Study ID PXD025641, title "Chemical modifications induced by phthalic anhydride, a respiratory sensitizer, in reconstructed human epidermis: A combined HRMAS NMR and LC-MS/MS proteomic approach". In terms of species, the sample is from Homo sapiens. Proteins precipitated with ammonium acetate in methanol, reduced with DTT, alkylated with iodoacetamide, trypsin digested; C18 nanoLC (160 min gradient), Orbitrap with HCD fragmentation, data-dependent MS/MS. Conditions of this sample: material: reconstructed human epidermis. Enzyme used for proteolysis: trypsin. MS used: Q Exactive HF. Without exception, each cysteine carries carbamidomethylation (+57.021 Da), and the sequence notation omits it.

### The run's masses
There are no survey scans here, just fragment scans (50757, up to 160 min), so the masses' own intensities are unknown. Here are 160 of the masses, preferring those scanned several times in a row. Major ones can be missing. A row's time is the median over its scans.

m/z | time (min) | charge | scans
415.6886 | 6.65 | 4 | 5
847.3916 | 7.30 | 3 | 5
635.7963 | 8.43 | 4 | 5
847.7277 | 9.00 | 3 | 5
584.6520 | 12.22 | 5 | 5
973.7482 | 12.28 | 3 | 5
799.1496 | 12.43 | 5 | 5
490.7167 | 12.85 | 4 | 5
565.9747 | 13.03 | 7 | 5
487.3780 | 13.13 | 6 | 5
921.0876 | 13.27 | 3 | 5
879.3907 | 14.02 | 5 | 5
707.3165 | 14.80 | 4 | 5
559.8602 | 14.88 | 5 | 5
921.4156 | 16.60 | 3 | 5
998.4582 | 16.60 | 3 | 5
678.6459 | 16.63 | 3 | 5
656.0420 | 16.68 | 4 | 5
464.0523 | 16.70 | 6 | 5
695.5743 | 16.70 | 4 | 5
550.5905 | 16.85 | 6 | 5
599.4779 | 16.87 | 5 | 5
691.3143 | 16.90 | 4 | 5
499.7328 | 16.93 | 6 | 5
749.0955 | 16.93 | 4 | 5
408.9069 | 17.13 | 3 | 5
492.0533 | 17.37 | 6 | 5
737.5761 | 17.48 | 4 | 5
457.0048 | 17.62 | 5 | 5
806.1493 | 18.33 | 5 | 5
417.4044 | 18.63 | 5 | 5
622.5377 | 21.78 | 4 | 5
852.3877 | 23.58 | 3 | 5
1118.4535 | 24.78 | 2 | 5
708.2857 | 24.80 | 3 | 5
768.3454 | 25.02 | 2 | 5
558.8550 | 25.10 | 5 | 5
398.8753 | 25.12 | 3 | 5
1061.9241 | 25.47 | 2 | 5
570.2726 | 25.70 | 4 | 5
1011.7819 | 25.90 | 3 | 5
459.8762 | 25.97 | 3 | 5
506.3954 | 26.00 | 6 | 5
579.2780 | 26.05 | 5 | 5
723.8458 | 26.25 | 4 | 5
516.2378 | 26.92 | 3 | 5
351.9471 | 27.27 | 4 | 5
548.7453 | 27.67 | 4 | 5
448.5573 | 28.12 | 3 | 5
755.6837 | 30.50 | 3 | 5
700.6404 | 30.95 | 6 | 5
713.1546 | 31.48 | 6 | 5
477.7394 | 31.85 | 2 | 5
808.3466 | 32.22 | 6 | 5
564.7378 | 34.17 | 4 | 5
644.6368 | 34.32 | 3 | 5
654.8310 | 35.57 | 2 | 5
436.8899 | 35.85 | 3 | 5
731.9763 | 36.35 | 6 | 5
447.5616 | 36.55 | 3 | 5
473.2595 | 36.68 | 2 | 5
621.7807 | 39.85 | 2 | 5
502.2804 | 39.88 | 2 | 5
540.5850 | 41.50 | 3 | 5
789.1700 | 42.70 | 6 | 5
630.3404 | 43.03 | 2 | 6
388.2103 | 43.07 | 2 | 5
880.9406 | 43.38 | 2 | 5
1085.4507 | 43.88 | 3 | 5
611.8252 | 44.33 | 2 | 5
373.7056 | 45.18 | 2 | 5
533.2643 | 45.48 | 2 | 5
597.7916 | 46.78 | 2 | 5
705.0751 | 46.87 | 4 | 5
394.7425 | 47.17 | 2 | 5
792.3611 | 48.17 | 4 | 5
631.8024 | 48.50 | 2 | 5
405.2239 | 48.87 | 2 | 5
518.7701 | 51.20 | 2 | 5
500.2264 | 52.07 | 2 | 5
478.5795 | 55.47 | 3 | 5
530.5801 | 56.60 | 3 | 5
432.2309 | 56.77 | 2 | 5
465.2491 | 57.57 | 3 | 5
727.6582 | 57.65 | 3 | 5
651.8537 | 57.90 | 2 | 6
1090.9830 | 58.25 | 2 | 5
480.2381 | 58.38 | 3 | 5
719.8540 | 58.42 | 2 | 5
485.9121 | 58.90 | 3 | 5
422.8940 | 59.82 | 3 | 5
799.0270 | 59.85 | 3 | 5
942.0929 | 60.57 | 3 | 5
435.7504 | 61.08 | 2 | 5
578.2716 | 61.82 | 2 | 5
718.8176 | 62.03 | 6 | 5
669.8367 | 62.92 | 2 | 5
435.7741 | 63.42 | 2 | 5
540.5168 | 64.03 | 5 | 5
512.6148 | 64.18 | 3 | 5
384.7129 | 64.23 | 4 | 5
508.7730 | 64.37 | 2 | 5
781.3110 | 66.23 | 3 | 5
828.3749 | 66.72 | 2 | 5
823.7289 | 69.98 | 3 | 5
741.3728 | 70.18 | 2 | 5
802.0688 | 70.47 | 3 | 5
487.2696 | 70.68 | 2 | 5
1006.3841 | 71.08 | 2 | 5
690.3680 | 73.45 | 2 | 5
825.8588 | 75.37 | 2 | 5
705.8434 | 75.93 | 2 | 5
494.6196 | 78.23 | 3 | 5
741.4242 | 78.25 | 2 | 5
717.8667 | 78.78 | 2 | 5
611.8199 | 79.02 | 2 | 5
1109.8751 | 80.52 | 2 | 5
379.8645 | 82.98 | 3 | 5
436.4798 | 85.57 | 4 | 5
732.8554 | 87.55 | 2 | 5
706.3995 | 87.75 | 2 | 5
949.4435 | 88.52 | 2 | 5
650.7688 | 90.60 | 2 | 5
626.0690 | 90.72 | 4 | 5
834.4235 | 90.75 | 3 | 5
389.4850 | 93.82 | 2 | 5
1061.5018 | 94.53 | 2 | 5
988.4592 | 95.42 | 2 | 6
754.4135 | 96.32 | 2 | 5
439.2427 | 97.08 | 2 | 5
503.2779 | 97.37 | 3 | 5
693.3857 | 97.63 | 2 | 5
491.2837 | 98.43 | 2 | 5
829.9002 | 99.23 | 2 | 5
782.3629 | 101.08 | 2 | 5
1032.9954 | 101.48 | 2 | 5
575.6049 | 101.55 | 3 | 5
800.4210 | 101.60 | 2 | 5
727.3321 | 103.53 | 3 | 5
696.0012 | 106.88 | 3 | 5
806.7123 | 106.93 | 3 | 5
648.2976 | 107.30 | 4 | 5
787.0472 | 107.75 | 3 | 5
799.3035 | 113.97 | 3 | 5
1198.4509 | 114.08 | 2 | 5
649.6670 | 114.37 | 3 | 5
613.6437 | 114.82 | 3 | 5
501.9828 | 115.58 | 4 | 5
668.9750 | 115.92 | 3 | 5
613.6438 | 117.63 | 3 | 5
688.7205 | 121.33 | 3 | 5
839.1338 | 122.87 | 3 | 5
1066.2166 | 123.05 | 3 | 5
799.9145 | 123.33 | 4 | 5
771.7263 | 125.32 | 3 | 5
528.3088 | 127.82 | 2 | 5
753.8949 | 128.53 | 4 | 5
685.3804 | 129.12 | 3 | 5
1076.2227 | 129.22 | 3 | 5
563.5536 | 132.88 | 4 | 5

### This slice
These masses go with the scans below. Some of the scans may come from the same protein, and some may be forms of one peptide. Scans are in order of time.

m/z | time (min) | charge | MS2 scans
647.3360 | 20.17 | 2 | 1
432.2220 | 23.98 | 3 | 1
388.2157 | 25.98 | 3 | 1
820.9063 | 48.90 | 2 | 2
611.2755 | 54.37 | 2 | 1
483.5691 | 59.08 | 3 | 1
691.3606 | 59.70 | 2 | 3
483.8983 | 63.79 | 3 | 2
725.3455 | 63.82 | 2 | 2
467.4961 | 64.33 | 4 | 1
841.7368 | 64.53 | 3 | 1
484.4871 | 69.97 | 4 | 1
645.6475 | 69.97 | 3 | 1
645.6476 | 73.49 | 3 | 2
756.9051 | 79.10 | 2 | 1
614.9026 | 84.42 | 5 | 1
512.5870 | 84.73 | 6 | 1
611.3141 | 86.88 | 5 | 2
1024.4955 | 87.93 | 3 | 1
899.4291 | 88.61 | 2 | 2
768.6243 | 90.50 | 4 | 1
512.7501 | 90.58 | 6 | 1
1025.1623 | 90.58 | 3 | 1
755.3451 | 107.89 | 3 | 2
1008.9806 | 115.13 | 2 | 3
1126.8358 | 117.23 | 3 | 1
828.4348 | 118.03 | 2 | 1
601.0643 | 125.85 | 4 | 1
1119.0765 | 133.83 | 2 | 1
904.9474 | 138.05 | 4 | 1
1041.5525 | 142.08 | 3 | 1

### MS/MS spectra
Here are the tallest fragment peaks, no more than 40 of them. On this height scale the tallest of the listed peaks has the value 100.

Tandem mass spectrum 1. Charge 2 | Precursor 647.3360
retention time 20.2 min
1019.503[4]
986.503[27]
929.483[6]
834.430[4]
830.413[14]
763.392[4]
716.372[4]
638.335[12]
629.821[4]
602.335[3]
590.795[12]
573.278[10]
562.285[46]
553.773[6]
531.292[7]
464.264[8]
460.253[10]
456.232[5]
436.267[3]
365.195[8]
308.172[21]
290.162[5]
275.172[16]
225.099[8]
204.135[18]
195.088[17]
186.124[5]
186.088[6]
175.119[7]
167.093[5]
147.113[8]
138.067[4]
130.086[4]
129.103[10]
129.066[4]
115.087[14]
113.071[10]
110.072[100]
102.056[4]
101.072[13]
Interpreted peaks: 147.11: y1 | 204.14: y2 | 275.17: y3 | 460.25: y5 | 531.29: y6 | 716.37: y8 | 830.41: y9 | 929.48: y10 | 986.50: y11 | 562.29: y12++ | 590.80: y13++ | 308.17: b3 | 365.20: b4 | 464.26: b5 | 763.39: b8 | 834.43: b9 | 1019.50: b11 | 129.10: y1-H2O | 130.09: y1-NH3 | 186.12: y2-H2O | 553.77: y12-NH3++ | 290.16: b3-H2O | 436.27: a5 | 638.34: parent-H2O++ | 129.07: internal-AG | 167.09: internal-GH-CO | 186.09: internal-NA | 195.09: internal-GH | 101.07: immonium Q | 110.07: immonium H
Peptide call: LGHGVNNAAGQAGK (prob. 99%)
Protein: a variant or close relative of Suprabasin (SBSN, Q6UWP8)

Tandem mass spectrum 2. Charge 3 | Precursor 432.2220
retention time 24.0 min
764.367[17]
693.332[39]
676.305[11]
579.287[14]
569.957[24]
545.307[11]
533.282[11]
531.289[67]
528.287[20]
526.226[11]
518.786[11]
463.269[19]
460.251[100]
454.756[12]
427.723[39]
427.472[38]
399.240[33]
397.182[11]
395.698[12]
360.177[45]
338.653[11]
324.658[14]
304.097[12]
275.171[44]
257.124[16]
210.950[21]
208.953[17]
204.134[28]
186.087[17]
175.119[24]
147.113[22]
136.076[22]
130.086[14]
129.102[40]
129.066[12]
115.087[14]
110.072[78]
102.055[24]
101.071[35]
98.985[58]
Relative to scan 1, the neutral mass is about 0.99 Da heavier. Shared peaks include scan 1's y1, y2, y3, y5 and y6. Shifted by that mass: scan 1's b8 to 764.37.
Interpreted peaks: 147.11: y1 | 204.13: y2 | 275.17: y3 | 460.25: y5 | 531.29: y6 | 579.29: b6 | 693.33: b7 | 764.37: b8 | 129.10: y1-H2O | 130.09: y1-NH3 | 676.31: b7-NH3 | 338.65: b7-NH3++ | 129.07: internal-AG | 186.09: internal-NA | 257.12: internal-NAA | 101.07: immonium Q | 110.07: immonium H
Peptide call: LGHGVN[+0.9840]NAAGQAGK (prob. 85%) / LGHGVNN[+0.9840]AAGQAGK (prob. 5%)
The site of the modification is ambiguous.
Protein: a variant or close relative of Suprabasin (SBSN, Q6UWP8)

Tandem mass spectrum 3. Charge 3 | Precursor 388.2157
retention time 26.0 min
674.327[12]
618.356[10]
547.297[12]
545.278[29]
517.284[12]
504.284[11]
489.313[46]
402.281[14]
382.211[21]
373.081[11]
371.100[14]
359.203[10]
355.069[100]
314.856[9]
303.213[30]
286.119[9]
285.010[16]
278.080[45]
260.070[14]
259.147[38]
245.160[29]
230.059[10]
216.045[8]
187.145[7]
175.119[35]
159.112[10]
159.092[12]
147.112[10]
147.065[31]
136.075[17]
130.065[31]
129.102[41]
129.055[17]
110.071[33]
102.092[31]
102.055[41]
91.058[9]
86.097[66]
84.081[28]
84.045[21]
Interpreted peaks: 175.12: y1 | 303.21: y2 | 402.28: y3 | 489.31: y4 | 245.16: y4++ | 618.36: y5 | 359.20: b3 | 545.28: b4 | 674.33: b5 | 517.28: a4 | 382.21: parent-H2O+++ | 84.05: immonium E-H2O | 84.08: immonium K-NH3 | 102.06: immonium E | 159.09: immonium W
Peptide call: TRTWESVKR (prob. 99%)
Protein: ADP-sugar pyrophosphatase (NUDT5, Q9UKK9)

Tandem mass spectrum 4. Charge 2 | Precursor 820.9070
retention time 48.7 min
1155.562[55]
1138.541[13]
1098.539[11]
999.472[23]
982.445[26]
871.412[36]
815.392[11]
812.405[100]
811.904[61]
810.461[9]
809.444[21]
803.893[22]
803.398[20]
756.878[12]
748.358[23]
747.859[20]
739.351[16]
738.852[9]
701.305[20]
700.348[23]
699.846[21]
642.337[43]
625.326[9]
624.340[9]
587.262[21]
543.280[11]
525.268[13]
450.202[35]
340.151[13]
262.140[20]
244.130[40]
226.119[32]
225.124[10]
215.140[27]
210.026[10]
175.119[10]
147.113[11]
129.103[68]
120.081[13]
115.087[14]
Interpreted peaks: 147.11: y1 | 262.14: y2 | 450.20: y4 | 587.26: y5 | 701.31: y6 | 871.41: y8 | 999.47: y9 | 1098.54: y10 | 1155.56: y11 | 699.85: y13++ | 543.28: b5 | 747.86: b14++ | 129.10: y1-H2O | 244.13: y2-H2O | 982.45: y9-NH3 | 1138.54: y11-NH3 | 225.12: b2-H2O | 340.15: b3-H2O | 525.27: b5-H2O | 624.34: b6-H2O | 625.33: b6-NH3 | 738.85: b14-H2O++ | 215.14: a2 | 811.90: parent-H2O++ | 700.35: y13++ 13C | 739.35: b14-H2O++ 13C | 748.36: b14++ 13C | 812.41: parent-H2O++ 13C
Peptide call: ELDKGVQGLNHGMDK (prob. 99%)
Protein: Suprabasin (SBSN, Q6UWP8)

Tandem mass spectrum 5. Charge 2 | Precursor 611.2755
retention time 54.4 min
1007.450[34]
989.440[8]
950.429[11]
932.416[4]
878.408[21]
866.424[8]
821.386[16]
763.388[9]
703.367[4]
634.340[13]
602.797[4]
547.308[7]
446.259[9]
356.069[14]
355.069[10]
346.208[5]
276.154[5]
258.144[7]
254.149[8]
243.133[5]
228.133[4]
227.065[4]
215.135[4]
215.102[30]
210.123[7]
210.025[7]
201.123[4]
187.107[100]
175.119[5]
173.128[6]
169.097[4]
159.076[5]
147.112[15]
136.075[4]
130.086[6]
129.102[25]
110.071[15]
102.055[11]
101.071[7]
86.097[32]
Interpreted peaks: 147.11: y1 | 276.15: y2 | 446.26: y4 | 547.31: y5 | 634.34: y6 | 763.39: y7 | 878.41: y8 | 1007.45: y9 | 215.10: b2 | 129.10: y1-H2O | 130.09: y1-NH3 | 258.14: y2-H2O | 989.44: y9-H2O | 187.11: a2 | 159.08: internal-TG | 243.13: internal-LE | 86.10: immonium L/I | 102.06: immonium E
Peptide call: DVEDESTGLEK (prob. 99%)
Protein: Serpin B5 (SERPINB5, P36952)

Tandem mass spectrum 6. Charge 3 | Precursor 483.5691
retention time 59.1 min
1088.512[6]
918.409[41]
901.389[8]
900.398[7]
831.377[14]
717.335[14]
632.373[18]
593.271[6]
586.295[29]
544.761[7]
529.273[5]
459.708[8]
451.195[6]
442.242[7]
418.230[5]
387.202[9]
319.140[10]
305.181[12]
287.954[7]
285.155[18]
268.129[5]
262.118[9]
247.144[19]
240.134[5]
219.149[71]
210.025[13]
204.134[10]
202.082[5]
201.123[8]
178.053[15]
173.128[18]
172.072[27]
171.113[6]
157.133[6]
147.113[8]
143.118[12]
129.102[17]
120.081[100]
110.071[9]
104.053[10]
Interpreted peaks: 147.11: y1 | 204.13: y2 | 305.18: y3 | 442.24: y4 | 529.27: y5 | 586.30: y6 | 717.34: y7 | 831.38: y8 | 918.41: y9 | 459.71: y9++ | 1088.51: y11 | 544.76: y11++ | 247.14: b2 | 129.10: y1-H2O | 900.40: y9-H2O | 901.39: y9-NH3 | 451.20: y9-NH3++ | 593.27: y12-NH3++ | 219.15: a2 | 143.12: internal-GL-CO | 171.11: internal-GL | 172.07: internal-NG | 173.13: internal-LS-CO | 201.12: internal-LS | 202.08: internal-SN | 262.12: internal-FN | 285.16: internal-NGL | 319.14: internal-FNG | 104.05: immonium M | 110.07: immonium H | 120.08: immonium F
Peptide call: VFNGLSNMGSHTGK (prob. 99%)
Protein: Suprabasin (SBSN, Q6UWP8)

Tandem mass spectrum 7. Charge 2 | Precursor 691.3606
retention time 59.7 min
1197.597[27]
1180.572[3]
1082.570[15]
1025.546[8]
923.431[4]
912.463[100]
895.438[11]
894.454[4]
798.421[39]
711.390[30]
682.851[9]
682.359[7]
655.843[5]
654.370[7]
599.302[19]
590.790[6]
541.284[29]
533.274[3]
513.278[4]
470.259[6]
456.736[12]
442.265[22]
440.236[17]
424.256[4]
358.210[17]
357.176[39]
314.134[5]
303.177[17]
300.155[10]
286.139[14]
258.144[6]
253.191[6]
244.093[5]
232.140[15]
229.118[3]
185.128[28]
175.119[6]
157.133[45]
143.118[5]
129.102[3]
Interpreted peaks: 175.12: y1 | 232.14: y2 | 303.18: y3 | 440.24: y4 | 541.28: y5 | 654.37: y6 | 711.39: y7 | 798.42: y8 | 912.46: y9 | 456.74: y9++ | 1025.55: y10 | 513.28: y10++ | 1082.57: y11 | 1197.60: y12 | 599.30: y12++ | 655.84: y13++ | 185.13: b2 | 300.16: b3 | 357.18: b4 | 470.26: b5 | 894.45: y9-H2O | 895.44: y9-NH3 | 533.27: y11-NH3++ | 1180.57: y12-NH3 | 590.79: y12-NH3++ | 157.13: a2 | 442.27: a5 | 682.36: parent-H2O++ | 682.85: parent-NH3++ | 229.12: internal-LD | 258.14: internal-SGI | 286.14: internal-LDG
Peptide call: ALDGINSGITHAGR (prob. 99%)
Protein: Suprabasin (SBSN, Q6UWP8)

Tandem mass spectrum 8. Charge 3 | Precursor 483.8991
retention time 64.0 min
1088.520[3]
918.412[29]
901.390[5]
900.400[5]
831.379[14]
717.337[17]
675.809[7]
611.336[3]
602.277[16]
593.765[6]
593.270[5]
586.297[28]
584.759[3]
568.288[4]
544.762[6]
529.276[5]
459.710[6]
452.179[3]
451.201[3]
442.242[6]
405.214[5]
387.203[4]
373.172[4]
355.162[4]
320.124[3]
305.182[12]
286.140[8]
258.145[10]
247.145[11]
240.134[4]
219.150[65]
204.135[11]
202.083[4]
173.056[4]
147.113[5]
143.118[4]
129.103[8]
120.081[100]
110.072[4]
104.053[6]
Compared with scan 6, this peptide measures about 0.99 Da heavier. Shared peaks include that scan's y5, y6, y7, y8, y9, y9++, y11 and y11++.
Interpreted peaks: 147.11: y1 | 204.14: y2 | 305.18: y3 | 442.24: y4 | 529.28: y5 | 586.30: y6 | 717.34: y7 | 831.38: y8 | 918.41: y9 | 459.71: y9++ | 1088.52: y11 | 544.76: y11++ | 602.28: y12++ | 675.81: y13++ | 247.15: b2 | 129.10: y1-H2O | 568.29: y6-H2O | 900.40: y9-H2O | 901.39: y9-NH3 | 451.20: y9-NH3++ | 593.27: y12-H2O++ | 593.77: y12-NH3++ | 219.15: a2 | 173.06: internal-N[+0.9840]G | 202.08: internal-SN | 240.13: internal-GLS-H2O | 258.15: internal-GLS | 286.14: internal-N[+0.9840]GL | 320.12: internal-FN[+0.9840]G | 373.17: internal-N[+0.9840]GLS | 104.05: immonium M | 110.07: immonium H | 120.08: immonium F
Peptide call: VFN[+0.9840]GLSNMGSHTGK (prob. 99%)
Protein: Suprabasin (SBSN, Q6UWP8)

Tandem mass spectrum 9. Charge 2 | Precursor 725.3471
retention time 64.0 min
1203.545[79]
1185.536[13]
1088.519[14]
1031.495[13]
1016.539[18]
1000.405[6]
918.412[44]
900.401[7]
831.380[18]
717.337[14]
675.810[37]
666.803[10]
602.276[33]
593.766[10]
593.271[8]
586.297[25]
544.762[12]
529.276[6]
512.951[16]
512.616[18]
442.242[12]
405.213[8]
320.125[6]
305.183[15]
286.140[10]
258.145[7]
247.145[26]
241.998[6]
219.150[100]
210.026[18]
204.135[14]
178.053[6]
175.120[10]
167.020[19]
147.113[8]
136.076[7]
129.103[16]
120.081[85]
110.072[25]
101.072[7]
Same neutral mass as scan 8, at another charge and at about the same time. Shared peaks include that scan's y6, y7, y8, y9, y11, y11++, y12++ and y13++.
Interpreted peaks: 147.11: y1 | 204.14: y2 | 305.18: y3 | 442.24: y4 | 529.28: y5 | 586.30: y6 | 717.34: y7 | 831.38: y8 | 918.41: y9 | 1031.50: y10 | 1088.52: y11 | 544.76: y11++ | 1203.55: y12 | 602.28: y12++ | 675.81: y13++ | 247.15: b2 | 129.10: y1-H2O | 900.40: y9-H2O | 1185.54: y12-H2O | 593.27: y12-H2O++ | 593.77: y12-NH3++ | 666.80: y13-H2O++ | 219.15: a2 | 258.15: internal-GLS | 286.14: internal-N[+0.9840]GL | 320.13: internal-FN[+0.9840]G | 110.07: immonium H | 120.08: immonium F
Peptide call: VFN[+0.9840]GLSNMGSHTGK (prob. 99%)
Protein: Suprabasin (SBSN, Q6UWP8)

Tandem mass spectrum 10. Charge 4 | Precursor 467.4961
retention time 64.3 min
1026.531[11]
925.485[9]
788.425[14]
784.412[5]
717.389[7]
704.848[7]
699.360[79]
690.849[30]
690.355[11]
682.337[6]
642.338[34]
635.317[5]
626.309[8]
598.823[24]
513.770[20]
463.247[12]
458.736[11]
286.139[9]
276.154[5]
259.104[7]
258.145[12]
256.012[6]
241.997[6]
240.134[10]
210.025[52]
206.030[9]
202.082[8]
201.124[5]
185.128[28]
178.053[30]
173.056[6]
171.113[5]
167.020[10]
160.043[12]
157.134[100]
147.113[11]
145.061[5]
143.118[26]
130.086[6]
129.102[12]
Compared with scan 7, this peptide measures about 485.25 Da heavier. Recurring here: scan 7's b2. Moved by the same mass, divided by the ion's charge: scan 7's y2 to 717.39 (y6 here), y3 to 788.43 (y7 here), y4 to 925.49 (y8 here), y5 to 1026.53 (y9 here), y9++ to 699.36 (y13++ here).
Interpreted peaks: 147.11: y1 | 276.15: y2 | 717.39: y6 | 788.43: y7 | 925.49: y8 | 463.25: y8++ | 1026.53: y9 | 513.77: y9++ | 598.82: y11++ | 642.34: y12++ | 699.36: y13++ | 784.41: y15++ | 185.13: b2 | 129.10: y1-H2O | 130.09: y1-NH3 | 258.15: y2-H2O | 690.36: y13-H2O++ | 690.85: y13-NH3++ | 157.13: a2 | 143.12: internal-GI-CO | 145.06: internal-SG | 171.11: internal-GI | 173.06: internal-DG | 202.08: internal-NS | 259.10: internal-NSG | 286.14: internal-LDG
Peptide call: ALDGINSGITHAGREVEK (prob. 99%)
Protein: Suprabasin (SBSN, Q6UWP8)

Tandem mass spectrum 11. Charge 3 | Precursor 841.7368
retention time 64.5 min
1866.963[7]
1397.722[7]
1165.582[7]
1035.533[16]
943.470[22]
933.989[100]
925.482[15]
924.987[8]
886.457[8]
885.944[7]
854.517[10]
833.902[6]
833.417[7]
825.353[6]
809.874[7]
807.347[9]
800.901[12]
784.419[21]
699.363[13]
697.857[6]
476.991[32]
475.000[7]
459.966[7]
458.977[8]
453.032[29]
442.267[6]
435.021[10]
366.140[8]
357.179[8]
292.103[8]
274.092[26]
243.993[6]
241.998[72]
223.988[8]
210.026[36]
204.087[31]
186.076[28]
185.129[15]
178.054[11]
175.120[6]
Interpreted peaks: no ion series assigned
Peptide call: none found

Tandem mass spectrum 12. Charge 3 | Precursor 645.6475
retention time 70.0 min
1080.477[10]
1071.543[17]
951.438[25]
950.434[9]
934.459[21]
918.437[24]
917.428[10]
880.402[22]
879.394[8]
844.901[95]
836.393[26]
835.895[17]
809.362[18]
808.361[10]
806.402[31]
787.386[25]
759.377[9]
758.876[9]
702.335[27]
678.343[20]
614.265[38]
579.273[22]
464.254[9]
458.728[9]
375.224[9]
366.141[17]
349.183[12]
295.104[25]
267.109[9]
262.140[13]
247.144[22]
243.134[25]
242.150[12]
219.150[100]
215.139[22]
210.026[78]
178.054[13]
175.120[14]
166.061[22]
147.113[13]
Against scan 9, the neutral mass is about 485.24 Da heavier. Recurring here: that scan's b2 and y1. Moved by the same mass, divided by the ion's charge: that scan's y6 to 1071.54 (y10 here), y11++ to 787.39 (y15++ here), y12++ to 844.90 (y16++ here), y13++ to 918.44 (y17++ here).
Interpreted peaks: 147.11: y1 | 262.14: y2 | 375.22: y3 | 464.25: y8++ | 1071.54: y10 | 702.34: y13++ | 758.88: y14++ | 787.39: y15++ | 844.90: y16++ | 918.44: y17++ | 247.14: b2 | 835.90: y16-H2O++ | 836.39: y16-NH3++ | 219.15: a2 | 215.14: internal-EL-CO | 243.13: internal-EL | 759.38: y14++ 13C
Peptide call: VFN[+0.9840]GLSNMGSHTGKELDK (prob. 99%)
Protein: Suprabasin (SBSN, Q6UWP8)

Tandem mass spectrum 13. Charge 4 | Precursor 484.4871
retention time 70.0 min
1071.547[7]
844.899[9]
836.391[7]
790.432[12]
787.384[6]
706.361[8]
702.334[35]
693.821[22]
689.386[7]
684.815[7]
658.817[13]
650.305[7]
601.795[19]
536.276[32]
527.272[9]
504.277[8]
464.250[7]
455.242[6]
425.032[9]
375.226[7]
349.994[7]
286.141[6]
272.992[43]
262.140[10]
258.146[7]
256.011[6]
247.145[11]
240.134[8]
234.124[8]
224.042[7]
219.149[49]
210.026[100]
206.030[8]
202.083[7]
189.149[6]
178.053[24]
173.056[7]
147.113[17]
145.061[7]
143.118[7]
Same neutral mass as scan 12, in a different charge state and at about the same time. The peaks in common include scan 12's y1, y2, y3, y8++, y10, y13++, y15++ and y16++.
Interpreted peaks: 147.11: y1 | 262.14: y2 | 375.23: y3 | 689.39: y6 | 790.43: y7 | 464.25: y8++ | 1071.55: y10 | 536.28: y10++ | 601.80: y11++ | 658.82: y12++ | 702.33: y13++ | 787.38: y15++ | 844.90: y16++ | 247.15: b2 | 455.24: y8-H2O++ | 527.27: y10-H2O++ | 650.31: y12-NH3++ | 693.82: y13-NH3++ | 836.39: y16-NH3++ | 219.15: a2 | 145.06: internal-GS | 173.06: internal-N[+0.9840]G | 202.08: internal-SN | 240.13: internal-KE-H2O | 258.15: internal-KE | 286.14: internal-N[+0.9840]GL
Peptide call: VFN[+0.9840]GLSNMGSHTGKELDK (prob. 98%)
Protein: Suprabasin (SBSN, Q6UWP8)

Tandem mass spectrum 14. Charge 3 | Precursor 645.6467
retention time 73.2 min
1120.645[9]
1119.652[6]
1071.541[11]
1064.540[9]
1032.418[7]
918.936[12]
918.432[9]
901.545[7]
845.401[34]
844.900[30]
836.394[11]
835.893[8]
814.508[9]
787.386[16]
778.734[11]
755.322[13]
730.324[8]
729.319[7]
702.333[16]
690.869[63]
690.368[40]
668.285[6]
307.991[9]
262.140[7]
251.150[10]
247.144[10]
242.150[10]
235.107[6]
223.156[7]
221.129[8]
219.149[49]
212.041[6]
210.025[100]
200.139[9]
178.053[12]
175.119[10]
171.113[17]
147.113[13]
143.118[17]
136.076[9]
Same neutral mass as scan 13, at another charge, but 3 min later. Recurring here: that scan's b2, y1, y2, y10, y13++, y15++ and y16++.
Interpreted peaks: 147.11: y1 | 262.14: y2 | 1071.54: y10 | 702.33: y13++ | 787.39: y15++ | 844.90: y16++ | 918.43: y17++ | 247.14: b2 | 835.89: y16-H2O++ | 219.15: a2 | 836.39: y16-H2O++ 13C | 845.40: y16++ 13C | 918.94: y17++ 13C
Peptide call: VFN[+0.9840]GLSNMGSHTGKELDK (prob. 80%)
Protein: Suprabasin (SBSN, Q6UWP8), if the peptide is right

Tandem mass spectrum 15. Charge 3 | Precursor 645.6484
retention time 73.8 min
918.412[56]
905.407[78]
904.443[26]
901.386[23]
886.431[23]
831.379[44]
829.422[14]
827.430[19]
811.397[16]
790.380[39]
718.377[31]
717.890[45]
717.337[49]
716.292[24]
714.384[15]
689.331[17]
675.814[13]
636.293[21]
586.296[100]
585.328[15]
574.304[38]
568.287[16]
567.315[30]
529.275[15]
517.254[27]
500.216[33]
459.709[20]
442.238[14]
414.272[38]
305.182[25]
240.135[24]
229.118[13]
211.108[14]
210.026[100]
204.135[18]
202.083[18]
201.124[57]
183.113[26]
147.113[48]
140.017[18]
Compared with scan 9, the neutral mass is about 485.24 Da heavier. Shared peaks include that scan's y3, y4, y5, y6, y7, y8, y9 and y13++.
Interpreted peaks: 147.11: y1 | 204.14: y2 | 305.18: y3 | 442.24: y4 | 529.28: y5 | 586.30: y6 | 717.34: y7 | 831.38: y8 | 918.41: y9 | 459.71: y9++ | 675.81: y13++ | 229.12: b2 | 585.33: b5 | 904.44: b8 | 901.39: y9-NH3 | 211.11: b2-H2O | 567.32: b5-H2O | 714.38: b6-H2O | 886.43: b8-H2O | 201.12: a2 | 202.08: internal-SN
Peptide call: EVEKVFN[+0.9840]GLSNMGSHTGK (prob. 95%)
Protein: Suprabasin (SBSN, Q6UWP8)

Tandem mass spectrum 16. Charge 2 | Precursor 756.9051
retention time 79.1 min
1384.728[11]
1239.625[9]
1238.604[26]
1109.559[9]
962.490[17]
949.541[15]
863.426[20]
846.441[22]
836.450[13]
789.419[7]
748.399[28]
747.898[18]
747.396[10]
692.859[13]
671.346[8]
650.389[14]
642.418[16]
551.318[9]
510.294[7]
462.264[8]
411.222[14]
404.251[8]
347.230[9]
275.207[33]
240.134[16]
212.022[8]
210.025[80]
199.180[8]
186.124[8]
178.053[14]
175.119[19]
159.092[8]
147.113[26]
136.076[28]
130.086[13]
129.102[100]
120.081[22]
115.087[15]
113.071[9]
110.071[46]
Interpreted peaks: 147.11: y1 | 275.21: y2 | 404.25: y3 | 551.32: y4 | 650.39: y5 | 836.45: y7 | 949.54: y8 | 692.86: y12++ | 186.12: b2 | 748.40: b7 | 863.43: b8 | 962.49: b9 | 1109.56: b10 | 1238.60: b11 | 129.10: y1-H2O | 130.09: y1-NH3 | 747.40: y6-H2O | 747.90: parent-H2O++ | 120.08: immonium F | 136.08: immonium Y
Peptide call: KGTNYLADVFEKK (prob. 99%)
Protein: Protein S100-A7 (S100A7, P31151)

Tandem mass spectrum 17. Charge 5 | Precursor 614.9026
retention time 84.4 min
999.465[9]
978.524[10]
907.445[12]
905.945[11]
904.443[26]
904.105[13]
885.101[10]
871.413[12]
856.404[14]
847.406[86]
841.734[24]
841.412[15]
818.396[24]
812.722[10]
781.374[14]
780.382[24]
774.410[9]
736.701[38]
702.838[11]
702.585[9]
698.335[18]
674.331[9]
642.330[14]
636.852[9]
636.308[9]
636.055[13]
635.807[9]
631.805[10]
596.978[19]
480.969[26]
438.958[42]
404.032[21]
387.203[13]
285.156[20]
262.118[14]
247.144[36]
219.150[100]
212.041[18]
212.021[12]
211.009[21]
Interpreted peaks: 871.41: y8 | 999.47: y9 | 642.33: y12++ | 736.70: y21+++ | 818.40: y23+++ | 847.41: y24+++ | 885.10: y25+++ | 904.11: y26+++ | 247.14: b2 | 219.15: a2 | 262.12: internal-FN | 285.16: internal-NGL | 904.44: y26+++ 13C
Peptide call: VFNGLSNMGSHTGKELDKGVQGLNHGMDK (prob. 90%)
Protein: Suprabasin (SBSN, Q6UWP8)

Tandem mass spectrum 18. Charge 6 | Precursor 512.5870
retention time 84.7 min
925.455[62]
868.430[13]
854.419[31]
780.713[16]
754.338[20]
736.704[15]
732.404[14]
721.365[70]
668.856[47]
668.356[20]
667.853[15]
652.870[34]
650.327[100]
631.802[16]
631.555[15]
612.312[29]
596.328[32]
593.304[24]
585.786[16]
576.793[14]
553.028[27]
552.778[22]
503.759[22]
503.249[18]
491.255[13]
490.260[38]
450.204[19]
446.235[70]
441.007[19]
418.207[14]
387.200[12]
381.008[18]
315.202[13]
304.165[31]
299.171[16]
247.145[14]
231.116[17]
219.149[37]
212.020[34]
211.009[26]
Interpreted peaks: 450.20: y4 | 736.70: y21+++ | 247.15: b2 | 418.21: b4 | 219.15: a2
Peptide call: VFNGLSNMGSHTGKELDKGVQGLNHGMDK (prob. 60%)
Protein: Suprabasin (SBSN, Q6UWP8), if the peptide is right

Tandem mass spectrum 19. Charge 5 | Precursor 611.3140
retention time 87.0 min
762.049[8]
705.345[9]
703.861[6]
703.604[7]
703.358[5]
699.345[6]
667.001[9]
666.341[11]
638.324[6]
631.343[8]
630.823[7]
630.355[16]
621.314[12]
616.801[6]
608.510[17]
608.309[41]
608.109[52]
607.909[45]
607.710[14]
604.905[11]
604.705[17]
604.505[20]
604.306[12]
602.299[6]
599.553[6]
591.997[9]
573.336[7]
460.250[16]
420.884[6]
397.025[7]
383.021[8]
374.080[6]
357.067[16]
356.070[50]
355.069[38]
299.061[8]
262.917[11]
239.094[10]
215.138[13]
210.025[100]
Interpreted peaks: 460.25: y5 | 573.34: y6 | 630.36: y7 | 630.82: y12++ | 420.88: y12+++ | 666.34: y13++ | 621.31: y18+++ | 667.00: y19+++ | 215.14: a2 | 607.71: parent-H2O^5 | 607.91: parent-NH3^5 | 608.11: parent-NH3^5 13C | 608.31: parent-NH3^5 13C2 | 608.51: parent-NH3^5 13C3
Peptide call: ELDKGVQGLNHGMDKVAHEINHGIGQAGK (prob. 90%)
Protein: Suprabasin (SBSN, Q6UWP8)

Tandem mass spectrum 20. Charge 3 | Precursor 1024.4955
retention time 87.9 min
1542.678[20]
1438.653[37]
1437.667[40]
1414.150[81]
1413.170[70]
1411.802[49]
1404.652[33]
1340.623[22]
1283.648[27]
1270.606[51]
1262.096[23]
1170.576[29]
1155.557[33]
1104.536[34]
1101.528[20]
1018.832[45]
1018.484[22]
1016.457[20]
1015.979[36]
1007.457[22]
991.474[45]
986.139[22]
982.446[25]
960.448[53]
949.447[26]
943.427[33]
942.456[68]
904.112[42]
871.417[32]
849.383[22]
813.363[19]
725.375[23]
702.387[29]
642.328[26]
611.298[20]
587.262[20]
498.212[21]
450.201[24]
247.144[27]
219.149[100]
Against scan 17, this peptide measures about 0.99 Da heavier. The peaks in common include that scan's b2, y8, y12++ and y26+++.
Interpreted peaks: 450.20: y4 | 587.26: y5 | 871.42: y8 | 1155.56: y11 | 1283.65: y12 | 642.33: y12++ | 1104.54: y21++ | 1270.61: y24++ | 904.11: y26+++ | 1413.17: y27++ | 991.47: y28+++ | 247.14: b2 | 982.45: y9-NH3 | 1262.10: y24-NH3++ | 1404.65: y27-NH3++ | 1542.68: b15-H2O | 219.15: a2 | 1018.48: parent-H2O+++ | 1018.83: parent-NH3+++
Peptide call: VFN[+0.9840]GLSNMGSHTGKELDKGVQGLNHGMDK (prob. 85%)
Protein: Suprabasin (SBSN, Q6UWP8)

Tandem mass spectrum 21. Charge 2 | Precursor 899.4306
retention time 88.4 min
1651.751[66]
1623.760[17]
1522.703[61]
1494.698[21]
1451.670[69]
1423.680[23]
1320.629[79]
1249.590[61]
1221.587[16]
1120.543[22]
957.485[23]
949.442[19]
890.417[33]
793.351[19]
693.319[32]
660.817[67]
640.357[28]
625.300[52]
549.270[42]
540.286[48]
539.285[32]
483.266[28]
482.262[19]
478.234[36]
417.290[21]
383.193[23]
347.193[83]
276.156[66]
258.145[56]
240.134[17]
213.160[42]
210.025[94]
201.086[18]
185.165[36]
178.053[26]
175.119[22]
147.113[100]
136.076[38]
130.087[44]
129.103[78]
Interpreted peaks: 147.11: y1 | 276.16: y2 | 347.19: y3 | 478.23: y4 | 549.27: y5 | 693.32: y11++ | 793.35: y13++ | 213.16: b2 | 957.49: b8 | 1120.54: b9 | 1249.59: b10 | 625.30: b10++ | 1320.63: b11 | 660.82: b11++ | 1451.67: b12 | 1522.70: b13 | 1651.75: b14 | 129.10: y1-H2O | 130.09: y1-NH3 | 258.15: y2-H2O | 185.17: a2 | 1221.59: a10 | 1423.68: a12 | 1623.76: a14 | 890.42: parent-H2O++ | 201.09: internal-AE | 136.08: immonium Y
Peptide call: VLAEMREQYEAMAEK (prob. 99%)
Protein: Keratin, type I cytoskeletal 15 (KRT15, P19012) (or a close relative)

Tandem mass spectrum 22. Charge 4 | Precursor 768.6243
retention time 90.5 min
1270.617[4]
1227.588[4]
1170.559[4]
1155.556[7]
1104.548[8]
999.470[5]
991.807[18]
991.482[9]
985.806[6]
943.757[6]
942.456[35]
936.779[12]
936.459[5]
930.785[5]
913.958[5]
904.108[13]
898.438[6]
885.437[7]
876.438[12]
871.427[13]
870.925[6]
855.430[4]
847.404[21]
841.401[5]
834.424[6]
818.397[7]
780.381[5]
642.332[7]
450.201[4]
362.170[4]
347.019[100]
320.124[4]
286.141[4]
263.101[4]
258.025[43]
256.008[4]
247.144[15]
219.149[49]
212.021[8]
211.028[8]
Same neutral mass as scan 20, at another charge, but 3 min later. Shared peaks include scan 20's b2, y4, y11, y12++, y21++, y24++, y26+++ and y28+++.
Interpreted peaks: 450.20: y4 | 999.47: y9 | 1155.56: y11 | 642.33: y12++ | 1104.55: y21++ | 780.38: y22+++ | 818.40: y23+++ | 1270.62: y24++ | 847.40: y24+++ | 904.11: y26+++ | 942.46: y27+++ | 991.48: y28+++ | 247.14: b2 | 362.17: b3 | 876.44: y16-NH3++ | 219.15: a2 | 263.10: internal-FN[+0.9840] | 286.14: internal-N[+0.9840]GL | 320.12: internal-FN[+0.9840]G | 991.81: y28+++ 13C
Peptide call: VFN[+0.9840]GLSNMGSHTGKELDKGVQGLNHGMDK (prob. 55%) / VFNGLSNMGSHTGKELDKGVQGLNHGMDK as its M+1 isotope (prob. 10%)
The 1 Da shift has two readings: isotope or deamidation.
Protein: Suprabasin (SBSN, Q6UWP8), if the peptide is right

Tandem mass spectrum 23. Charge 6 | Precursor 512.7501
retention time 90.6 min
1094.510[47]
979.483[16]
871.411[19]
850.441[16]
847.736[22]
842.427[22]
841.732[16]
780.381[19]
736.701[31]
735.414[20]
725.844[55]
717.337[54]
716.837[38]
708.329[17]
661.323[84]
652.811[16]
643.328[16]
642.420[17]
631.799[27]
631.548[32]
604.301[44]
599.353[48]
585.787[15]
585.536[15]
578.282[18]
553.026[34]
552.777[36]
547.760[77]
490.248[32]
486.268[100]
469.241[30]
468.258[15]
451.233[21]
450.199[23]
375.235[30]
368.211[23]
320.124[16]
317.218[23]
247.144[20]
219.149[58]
Interpreted peaks: 450.20: y4 | 871.41: y8 | 578.28: y11++ | 736.70: y21+++ | 780.38: y22+++ | 247.14: b2 | 219.15: a2
Peptide call: VFN[+0.9840]GLSNMGSHTGKELDKGVQGLNHGMDK (prob. 50%) / VFNGLSN[+0.9840]MGSHTGKELDKGVQGLNHGMDK (prob. 10%)
Protein: Suprabasin (SBSN, Q6UWP8), if the peptide is right

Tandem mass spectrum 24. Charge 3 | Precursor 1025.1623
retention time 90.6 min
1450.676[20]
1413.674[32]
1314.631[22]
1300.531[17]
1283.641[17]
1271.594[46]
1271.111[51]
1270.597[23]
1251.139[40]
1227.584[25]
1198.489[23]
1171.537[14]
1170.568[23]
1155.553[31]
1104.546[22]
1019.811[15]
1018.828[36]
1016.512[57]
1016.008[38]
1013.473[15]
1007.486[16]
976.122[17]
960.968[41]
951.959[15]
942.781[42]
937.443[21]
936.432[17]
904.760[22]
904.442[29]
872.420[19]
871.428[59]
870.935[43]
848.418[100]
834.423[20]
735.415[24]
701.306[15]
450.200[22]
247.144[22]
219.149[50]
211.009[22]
Interpreted peaks: 450.20: y4 | 701.31: y6 | 1155.55: y11 | 1283.64: y12 | 1104.55: y21++ | 1270.60: y24++ | 247.14: b2 | 219.15: a2
Peptide call: VFN[+0.9840]GLSNMGSHTGKELDKGVQGLNHGMDK as its M+2 isotope (prob. 70%) / VFNGLSN[+0.9840]MGSHTGKELDKGVQGLNHGMDK as its M+2 isotope (prob. 20%)
Protein: Suprabasin (SBSN, Q6UWP8)

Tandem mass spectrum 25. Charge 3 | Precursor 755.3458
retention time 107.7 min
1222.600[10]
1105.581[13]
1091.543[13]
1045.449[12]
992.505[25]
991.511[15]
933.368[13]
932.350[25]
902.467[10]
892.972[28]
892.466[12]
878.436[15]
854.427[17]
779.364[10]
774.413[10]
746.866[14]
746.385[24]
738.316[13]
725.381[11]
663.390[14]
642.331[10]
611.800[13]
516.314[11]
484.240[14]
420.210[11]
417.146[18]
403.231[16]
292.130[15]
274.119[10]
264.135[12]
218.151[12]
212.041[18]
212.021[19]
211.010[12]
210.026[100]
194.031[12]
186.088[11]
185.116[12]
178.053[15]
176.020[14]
Interpreted peaks: no ion series assigned
Peptide call: unassigned

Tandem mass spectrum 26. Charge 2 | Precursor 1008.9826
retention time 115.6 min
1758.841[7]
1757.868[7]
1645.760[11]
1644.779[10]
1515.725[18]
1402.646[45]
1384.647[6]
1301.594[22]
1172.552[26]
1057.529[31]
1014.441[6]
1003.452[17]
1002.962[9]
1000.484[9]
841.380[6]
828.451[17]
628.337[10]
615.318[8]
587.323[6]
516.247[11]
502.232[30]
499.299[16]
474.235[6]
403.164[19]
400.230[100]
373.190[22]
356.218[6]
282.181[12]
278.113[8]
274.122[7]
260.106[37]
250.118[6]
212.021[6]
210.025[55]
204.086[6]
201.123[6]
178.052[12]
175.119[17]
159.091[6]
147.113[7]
Interpreted peaks: 175.12: y1 | 400.23: y4 | 499.30: y5 | 628.34: y6 | 828.45: y8 | 1057.53: y11 | 1172.55: y12 | 1301.59: y13 | 1402.65: y14 | 1515.73: y15 | 1644.78: y16 | 1757.87: y17 | 260.11: b2 | 373.19: b3 | 502.23: b4 | 615.32: b5 | 1384.65: y14-H2O | 474.24: a4 | 587.32: a5 | 201.12: internal-SI | 274.12: internal-CL | 356.22: internal-LEI | 403.16: internal-CLE | 516.25: internal-CLEI
Peptide call: VCLEITEDGGDSIEVPGAR (prob. 99%)
Protein: Serpin B5 (SERPINB5, P36952)

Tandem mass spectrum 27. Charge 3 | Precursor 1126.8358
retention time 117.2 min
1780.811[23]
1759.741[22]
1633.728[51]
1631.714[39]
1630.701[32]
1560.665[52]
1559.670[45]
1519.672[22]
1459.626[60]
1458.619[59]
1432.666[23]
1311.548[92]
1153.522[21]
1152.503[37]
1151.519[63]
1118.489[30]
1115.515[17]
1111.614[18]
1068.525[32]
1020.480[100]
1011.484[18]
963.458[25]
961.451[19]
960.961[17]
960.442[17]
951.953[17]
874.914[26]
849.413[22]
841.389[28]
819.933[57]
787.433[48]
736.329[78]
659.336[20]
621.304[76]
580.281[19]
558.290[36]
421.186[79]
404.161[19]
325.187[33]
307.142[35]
Interpreted peaks: 307.14: y2 | 421.19: y3 | 621.30: y5 | 736.33: y6 | 849.41: y7 | 963.46: y8 | 1020.48: y9 | 1151.52: y10 | 1311.55: y11 | 1458.62: y12 | 1559.67: y13 | 1630.70: y14 | 1759.74: y15 | 558.29: b5 | 659.34: b6 | 787.43: b7 | 1111.61: b10 | 874.91: b15++ | 404.16: y3-NH3 | 1459.63: y25-H2O++ | 1631.71: y28-NH3++ | 325.19: b3-NH3 | 951.95: b17-H2O++ | 1560.67: y13 13C
Peptide call: VNKTDTKPVQMMN[+0.9840]MEATFCMGNIDSINCK (prob. 85%)
Protein: Serpin B5 (SERPINB5, P36952)

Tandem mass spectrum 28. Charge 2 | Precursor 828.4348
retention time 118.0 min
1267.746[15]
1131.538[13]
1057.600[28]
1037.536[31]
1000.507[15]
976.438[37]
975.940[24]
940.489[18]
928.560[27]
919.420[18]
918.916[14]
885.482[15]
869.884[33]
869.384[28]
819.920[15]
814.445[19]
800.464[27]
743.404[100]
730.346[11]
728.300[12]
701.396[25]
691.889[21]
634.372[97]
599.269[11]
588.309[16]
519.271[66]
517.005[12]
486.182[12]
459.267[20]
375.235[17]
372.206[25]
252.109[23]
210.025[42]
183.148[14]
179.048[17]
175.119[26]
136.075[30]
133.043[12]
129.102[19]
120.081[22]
Interpreted peaks: 175.12: y1 | 459.27: y4 | 588.31: y5 | 701.40: y6 | 800.46: y7 | 928.56: y8 | 1057.60: y9 | 1267.75: y11 | 634.37: y11++ | 691.89: y12++ | 486.18: b5 | 599.27: b6 | 728.30: b7 | 819.92: parent-NH3++
Peptide call: ASDDPIEKVIEGINR (prob. 99%)
Protein: Suprabasin (SBSN, Q6UWP8)

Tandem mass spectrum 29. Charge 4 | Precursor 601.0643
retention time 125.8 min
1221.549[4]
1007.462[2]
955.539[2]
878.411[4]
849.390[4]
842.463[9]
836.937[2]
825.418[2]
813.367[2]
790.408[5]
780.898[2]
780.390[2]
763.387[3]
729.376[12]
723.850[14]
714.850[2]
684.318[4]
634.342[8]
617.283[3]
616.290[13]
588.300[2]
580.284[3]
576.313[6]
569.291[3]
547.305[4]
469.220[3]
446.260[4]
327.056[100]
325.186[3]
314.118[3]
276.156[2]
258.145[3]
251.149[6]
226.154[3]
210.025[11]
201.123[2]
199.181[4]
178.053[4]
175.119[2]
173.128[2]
Compared with scan 5, the neutral mass is about 1179.69 Da heavier. Shared peaks include that scan's y2, y4, y5, y6, y7, y8 and y9.
Interpreted peaks: 276.16: y2 | 446.26: y4 | 547.31: y5 | 634.34: y6 | 763.39: y7 | 878.41: y8 | 1007.46: y9 | 1221.55: y11 | 723.85: y13++ | 780.39: y14++ | 836.94: y15++ | 251.15: b2 | 469.22: b4 | 616.29: b5 | 729.38: b6 | 842.46: b7 | 955.54: b8 | 258.15: y2-H2O | 714.85: y13-H2O++ | 588.30: a5 | 569.29: internal-PKDVE | 684.32: internal-PKDVED | 780.90: y14++ 13C
Peptide call: HLSMFILLPKDVEDESTGLEK (prob. 99%)
Protein: Serpin B5 (SERPINB5, P36952)

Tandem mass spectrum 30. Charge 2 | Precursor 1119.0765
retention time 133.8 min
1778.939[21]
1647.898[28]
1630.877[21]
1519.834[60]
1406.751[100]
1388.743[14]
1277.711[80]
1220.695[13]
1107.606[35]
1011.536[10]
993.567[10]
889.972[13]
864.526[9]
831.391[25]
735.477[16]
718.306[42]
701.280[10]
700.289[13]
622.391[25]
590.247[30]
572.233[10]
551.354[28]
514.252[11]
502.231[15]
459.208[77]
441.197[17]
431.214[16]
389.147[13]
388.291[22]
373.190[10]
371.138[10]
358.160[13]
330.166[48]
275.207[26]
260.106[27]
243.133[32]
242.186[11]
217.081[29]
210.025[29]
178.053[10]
Interpreted peaks: 275.21: y2 | 388.29: y3 | 551.35: y4 | 622.39: y5 | 735.48: y6 | 864.53: y7 | 993.57: y8 | 1107.61: y9 | 1220.70: y10 | 1277.71: y11 | 1406.75: y12 | 1519.83: y13 | 1647.90: y14 | 1778.94: y15 | 889.97: y15++ | 217.08: b2 | 330.17: b3 | 459.21: b4 | 590.25: b5 | 718.31: b6 | 831.39: b7 | 1388.74: y12-H2O | 1630.88: y14-NH3 | 441.20: b4-H2O | 572.23: b5-H2O | 701.28: b6-NH3 | 431.21: a4 | 242.19: internal-LK | 243.13: internal-LE | 260.11: internal-MQ | 358.16: internal-DLE | 371.14: internal-EMQ-H2O | 373.19: internal-MQI | 389.15: internal-EMQ | 502.23: internal-LEMQ
Peptide call: TDLEMQIEGLNEELAYLKK (prob. 99%)
Protein: Keratin, type I cytoskeletal 15 (KRT15, P19012) (or a close relative)

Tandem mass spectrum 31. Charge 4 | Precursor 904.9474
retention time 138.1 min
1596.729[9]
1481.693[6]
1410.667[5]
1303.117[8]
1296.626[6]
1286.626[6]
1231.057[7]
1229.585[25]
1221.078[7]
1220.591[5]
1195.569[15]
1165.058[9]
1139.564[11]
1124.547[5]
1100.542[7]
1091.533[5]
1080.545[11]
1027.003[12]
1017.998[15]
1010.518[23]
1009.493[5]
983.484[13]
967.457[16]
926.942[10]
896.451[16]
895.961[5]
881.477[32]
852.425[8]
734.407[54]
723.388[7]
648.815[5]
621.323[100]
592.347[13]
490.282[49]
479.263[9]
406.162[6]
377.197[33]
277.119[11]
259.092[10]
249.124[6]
Interpreted peaks: no ion series assigned
Peptide call: no confident match

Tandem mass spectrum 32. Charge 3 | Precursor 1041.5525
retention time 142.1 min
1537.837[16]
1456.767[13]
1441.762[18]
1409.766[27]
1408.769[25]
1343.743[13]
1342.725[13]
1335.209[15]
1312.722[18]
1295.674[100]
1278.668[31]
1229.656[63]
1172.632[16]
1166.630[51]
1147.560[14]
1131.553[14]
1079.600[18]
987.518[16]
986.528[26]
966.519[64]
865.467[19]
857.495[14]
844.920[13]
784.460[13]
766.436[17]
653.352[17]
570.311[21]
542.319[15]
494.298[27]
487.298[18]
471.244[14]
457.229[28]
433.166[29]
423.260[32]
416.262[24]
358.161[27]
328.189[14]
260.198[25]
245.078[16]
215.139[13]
Interpreted peaks: 260.20: y2 | 423.26: y3 | 494.30: y4 | 865.47: y7 | 1278.67: y11 | 328.19: b3 | 457.23: b4 | 570.31: b5 | 784.46: b7 | 653.35: b6-H2O | 766.44: b7-H2O | 542.32: a5 | 358.16: internal-LDE | 471.24: internal-LDEL
Peptide call: VLDELTLARTDLEMQIEGLNEELAYLK as its M+3 isotope (prob. 90%)
Protein: Keratin, type I cytoskeletal 15 (KRT15, P19012) (or a close relative)

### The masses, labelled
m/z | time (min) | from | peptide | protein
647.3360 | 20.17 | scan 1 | LGHGVNNAAGQAGK | a variant or close relative of SBSN
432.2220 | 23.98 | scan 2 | LGHGVN[+0.9840]NAAGQAGK (site uncertain) | a variant or close relative of SBSN
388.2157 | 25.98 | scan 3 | TRTWESVKR | NUDT5
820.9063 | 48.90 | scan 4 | ELDKGVQGLNHGMDK | SBSN
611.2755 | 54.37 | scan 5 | DVEDESTGLEK | SERPINB5
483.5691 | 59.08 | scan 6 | VFNGLSNMGSHTGK | SBSN
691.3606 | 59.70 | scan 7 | ALDGINSGITHAGR | SBSN
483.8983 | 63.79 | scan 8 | VFN[+0.9840]GLSNMGSHTGK | SBSN
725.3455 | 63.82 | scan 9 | VFN[+0.9840]GLSNMGSHTGK | SBSN
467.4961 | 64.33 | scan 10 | ALDGINSGITHAGREVEK | SBSN
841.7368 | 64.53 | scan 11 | unknown | -
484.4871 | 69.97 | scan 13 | VFN[+0.9840]GLSNMGSHTGKELDK | SBSN
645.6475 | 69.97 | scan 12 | VFN[+0.9840]GLSNMGSHTGKELDK | SBSN
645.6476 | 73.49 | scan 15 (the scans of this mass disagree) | EVEKVFN[+0.9840]GLSNMGSHTGK | SBSN
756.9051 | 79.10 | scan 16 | KGTNYLADVFEKK | S100A7
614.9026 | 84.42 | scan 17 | VFNGLSNMGSHTGKELDKGVQGLNHGMDK | SBSN
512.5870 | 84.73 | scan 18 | VFNGLSNMGSHTGKELDKGVQGLNHGMDK (uncertain) | SBSN, if the peptide is right
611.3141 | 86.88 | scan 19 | ELDKGVQGLNHGMDKVAHEINHGIGQAGK | SBSN
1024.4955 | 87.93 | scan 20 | VFN[+0.9840]GLSNMGSHTGKELDKGVQGLNHGMDK | SBSN
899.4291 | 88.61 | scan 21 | VLAEMREQYEAMAEK | KRT15 (or a close relative)
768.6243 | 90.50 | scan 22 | VFN[+0.9840]GLSNMGSHTGKELDKGVQGLNHGMDK (uncertain) | SBSN, if the peptide is right
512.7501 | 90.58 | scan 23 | VFN[+0.9840]GLSNMGSHTGKELDKGVQGLNHGMDK (only a guess) | SBSN, if the peptide is right
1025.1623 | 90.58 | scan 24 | VFN[+0.9840]GLSNMGSHTGKELDKGVQGLNHGMDK as its M+2 isotope (uncertain) | SBSN
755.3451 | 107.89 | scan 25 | unknown | -
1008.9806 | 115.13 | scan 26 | VCLEITEDGGDSIEVPGAR | SERPINB5
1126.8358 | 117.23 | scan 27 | VNKTDTKPVQMMN[+0.9840]MEATFCMGNIDSINCK | SERPINB5
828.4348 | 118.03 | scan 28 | ASDDPIEKVIEGINR | SBSN
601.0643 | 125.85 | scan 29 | HLSMFILLPKDVEDESTGLEK | SERPINB5
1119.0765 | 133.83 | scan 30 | TDLEMQIEGLNEELAYLKK | KRT15 (or a close relative)
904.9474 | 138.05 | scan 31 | unknown | -
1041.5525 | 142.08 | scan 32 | VLDELTLARTDLEMQIEGLNEELAYLK as its M+3 isotope | KRT15 (or a close relative)

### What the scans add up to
- Scans 1, 2, 4, 6, 7, 8, 9, 10, 12, 13, 15, 17, 19, 20, 24 and 28: 10 peptides of Suprabasin (SBSN, Q6UWP8) or of its close relatives. Scans 14, 18, 22 and 23 may belong here too.
- Scans 5, 26, 27 and 29: 4 peptides of Serpin B5 (SERPINB5, P36952). These scans cover residues 187-215, 225-245 and 322-340 of its 375 residues.
- Scans 21, 30 and 32: 3 peptides of Keratin, type I cytoskeletal 15 (KRT15, P19012). These scans cover residues 215-242 and 274-288 of its 456 residues.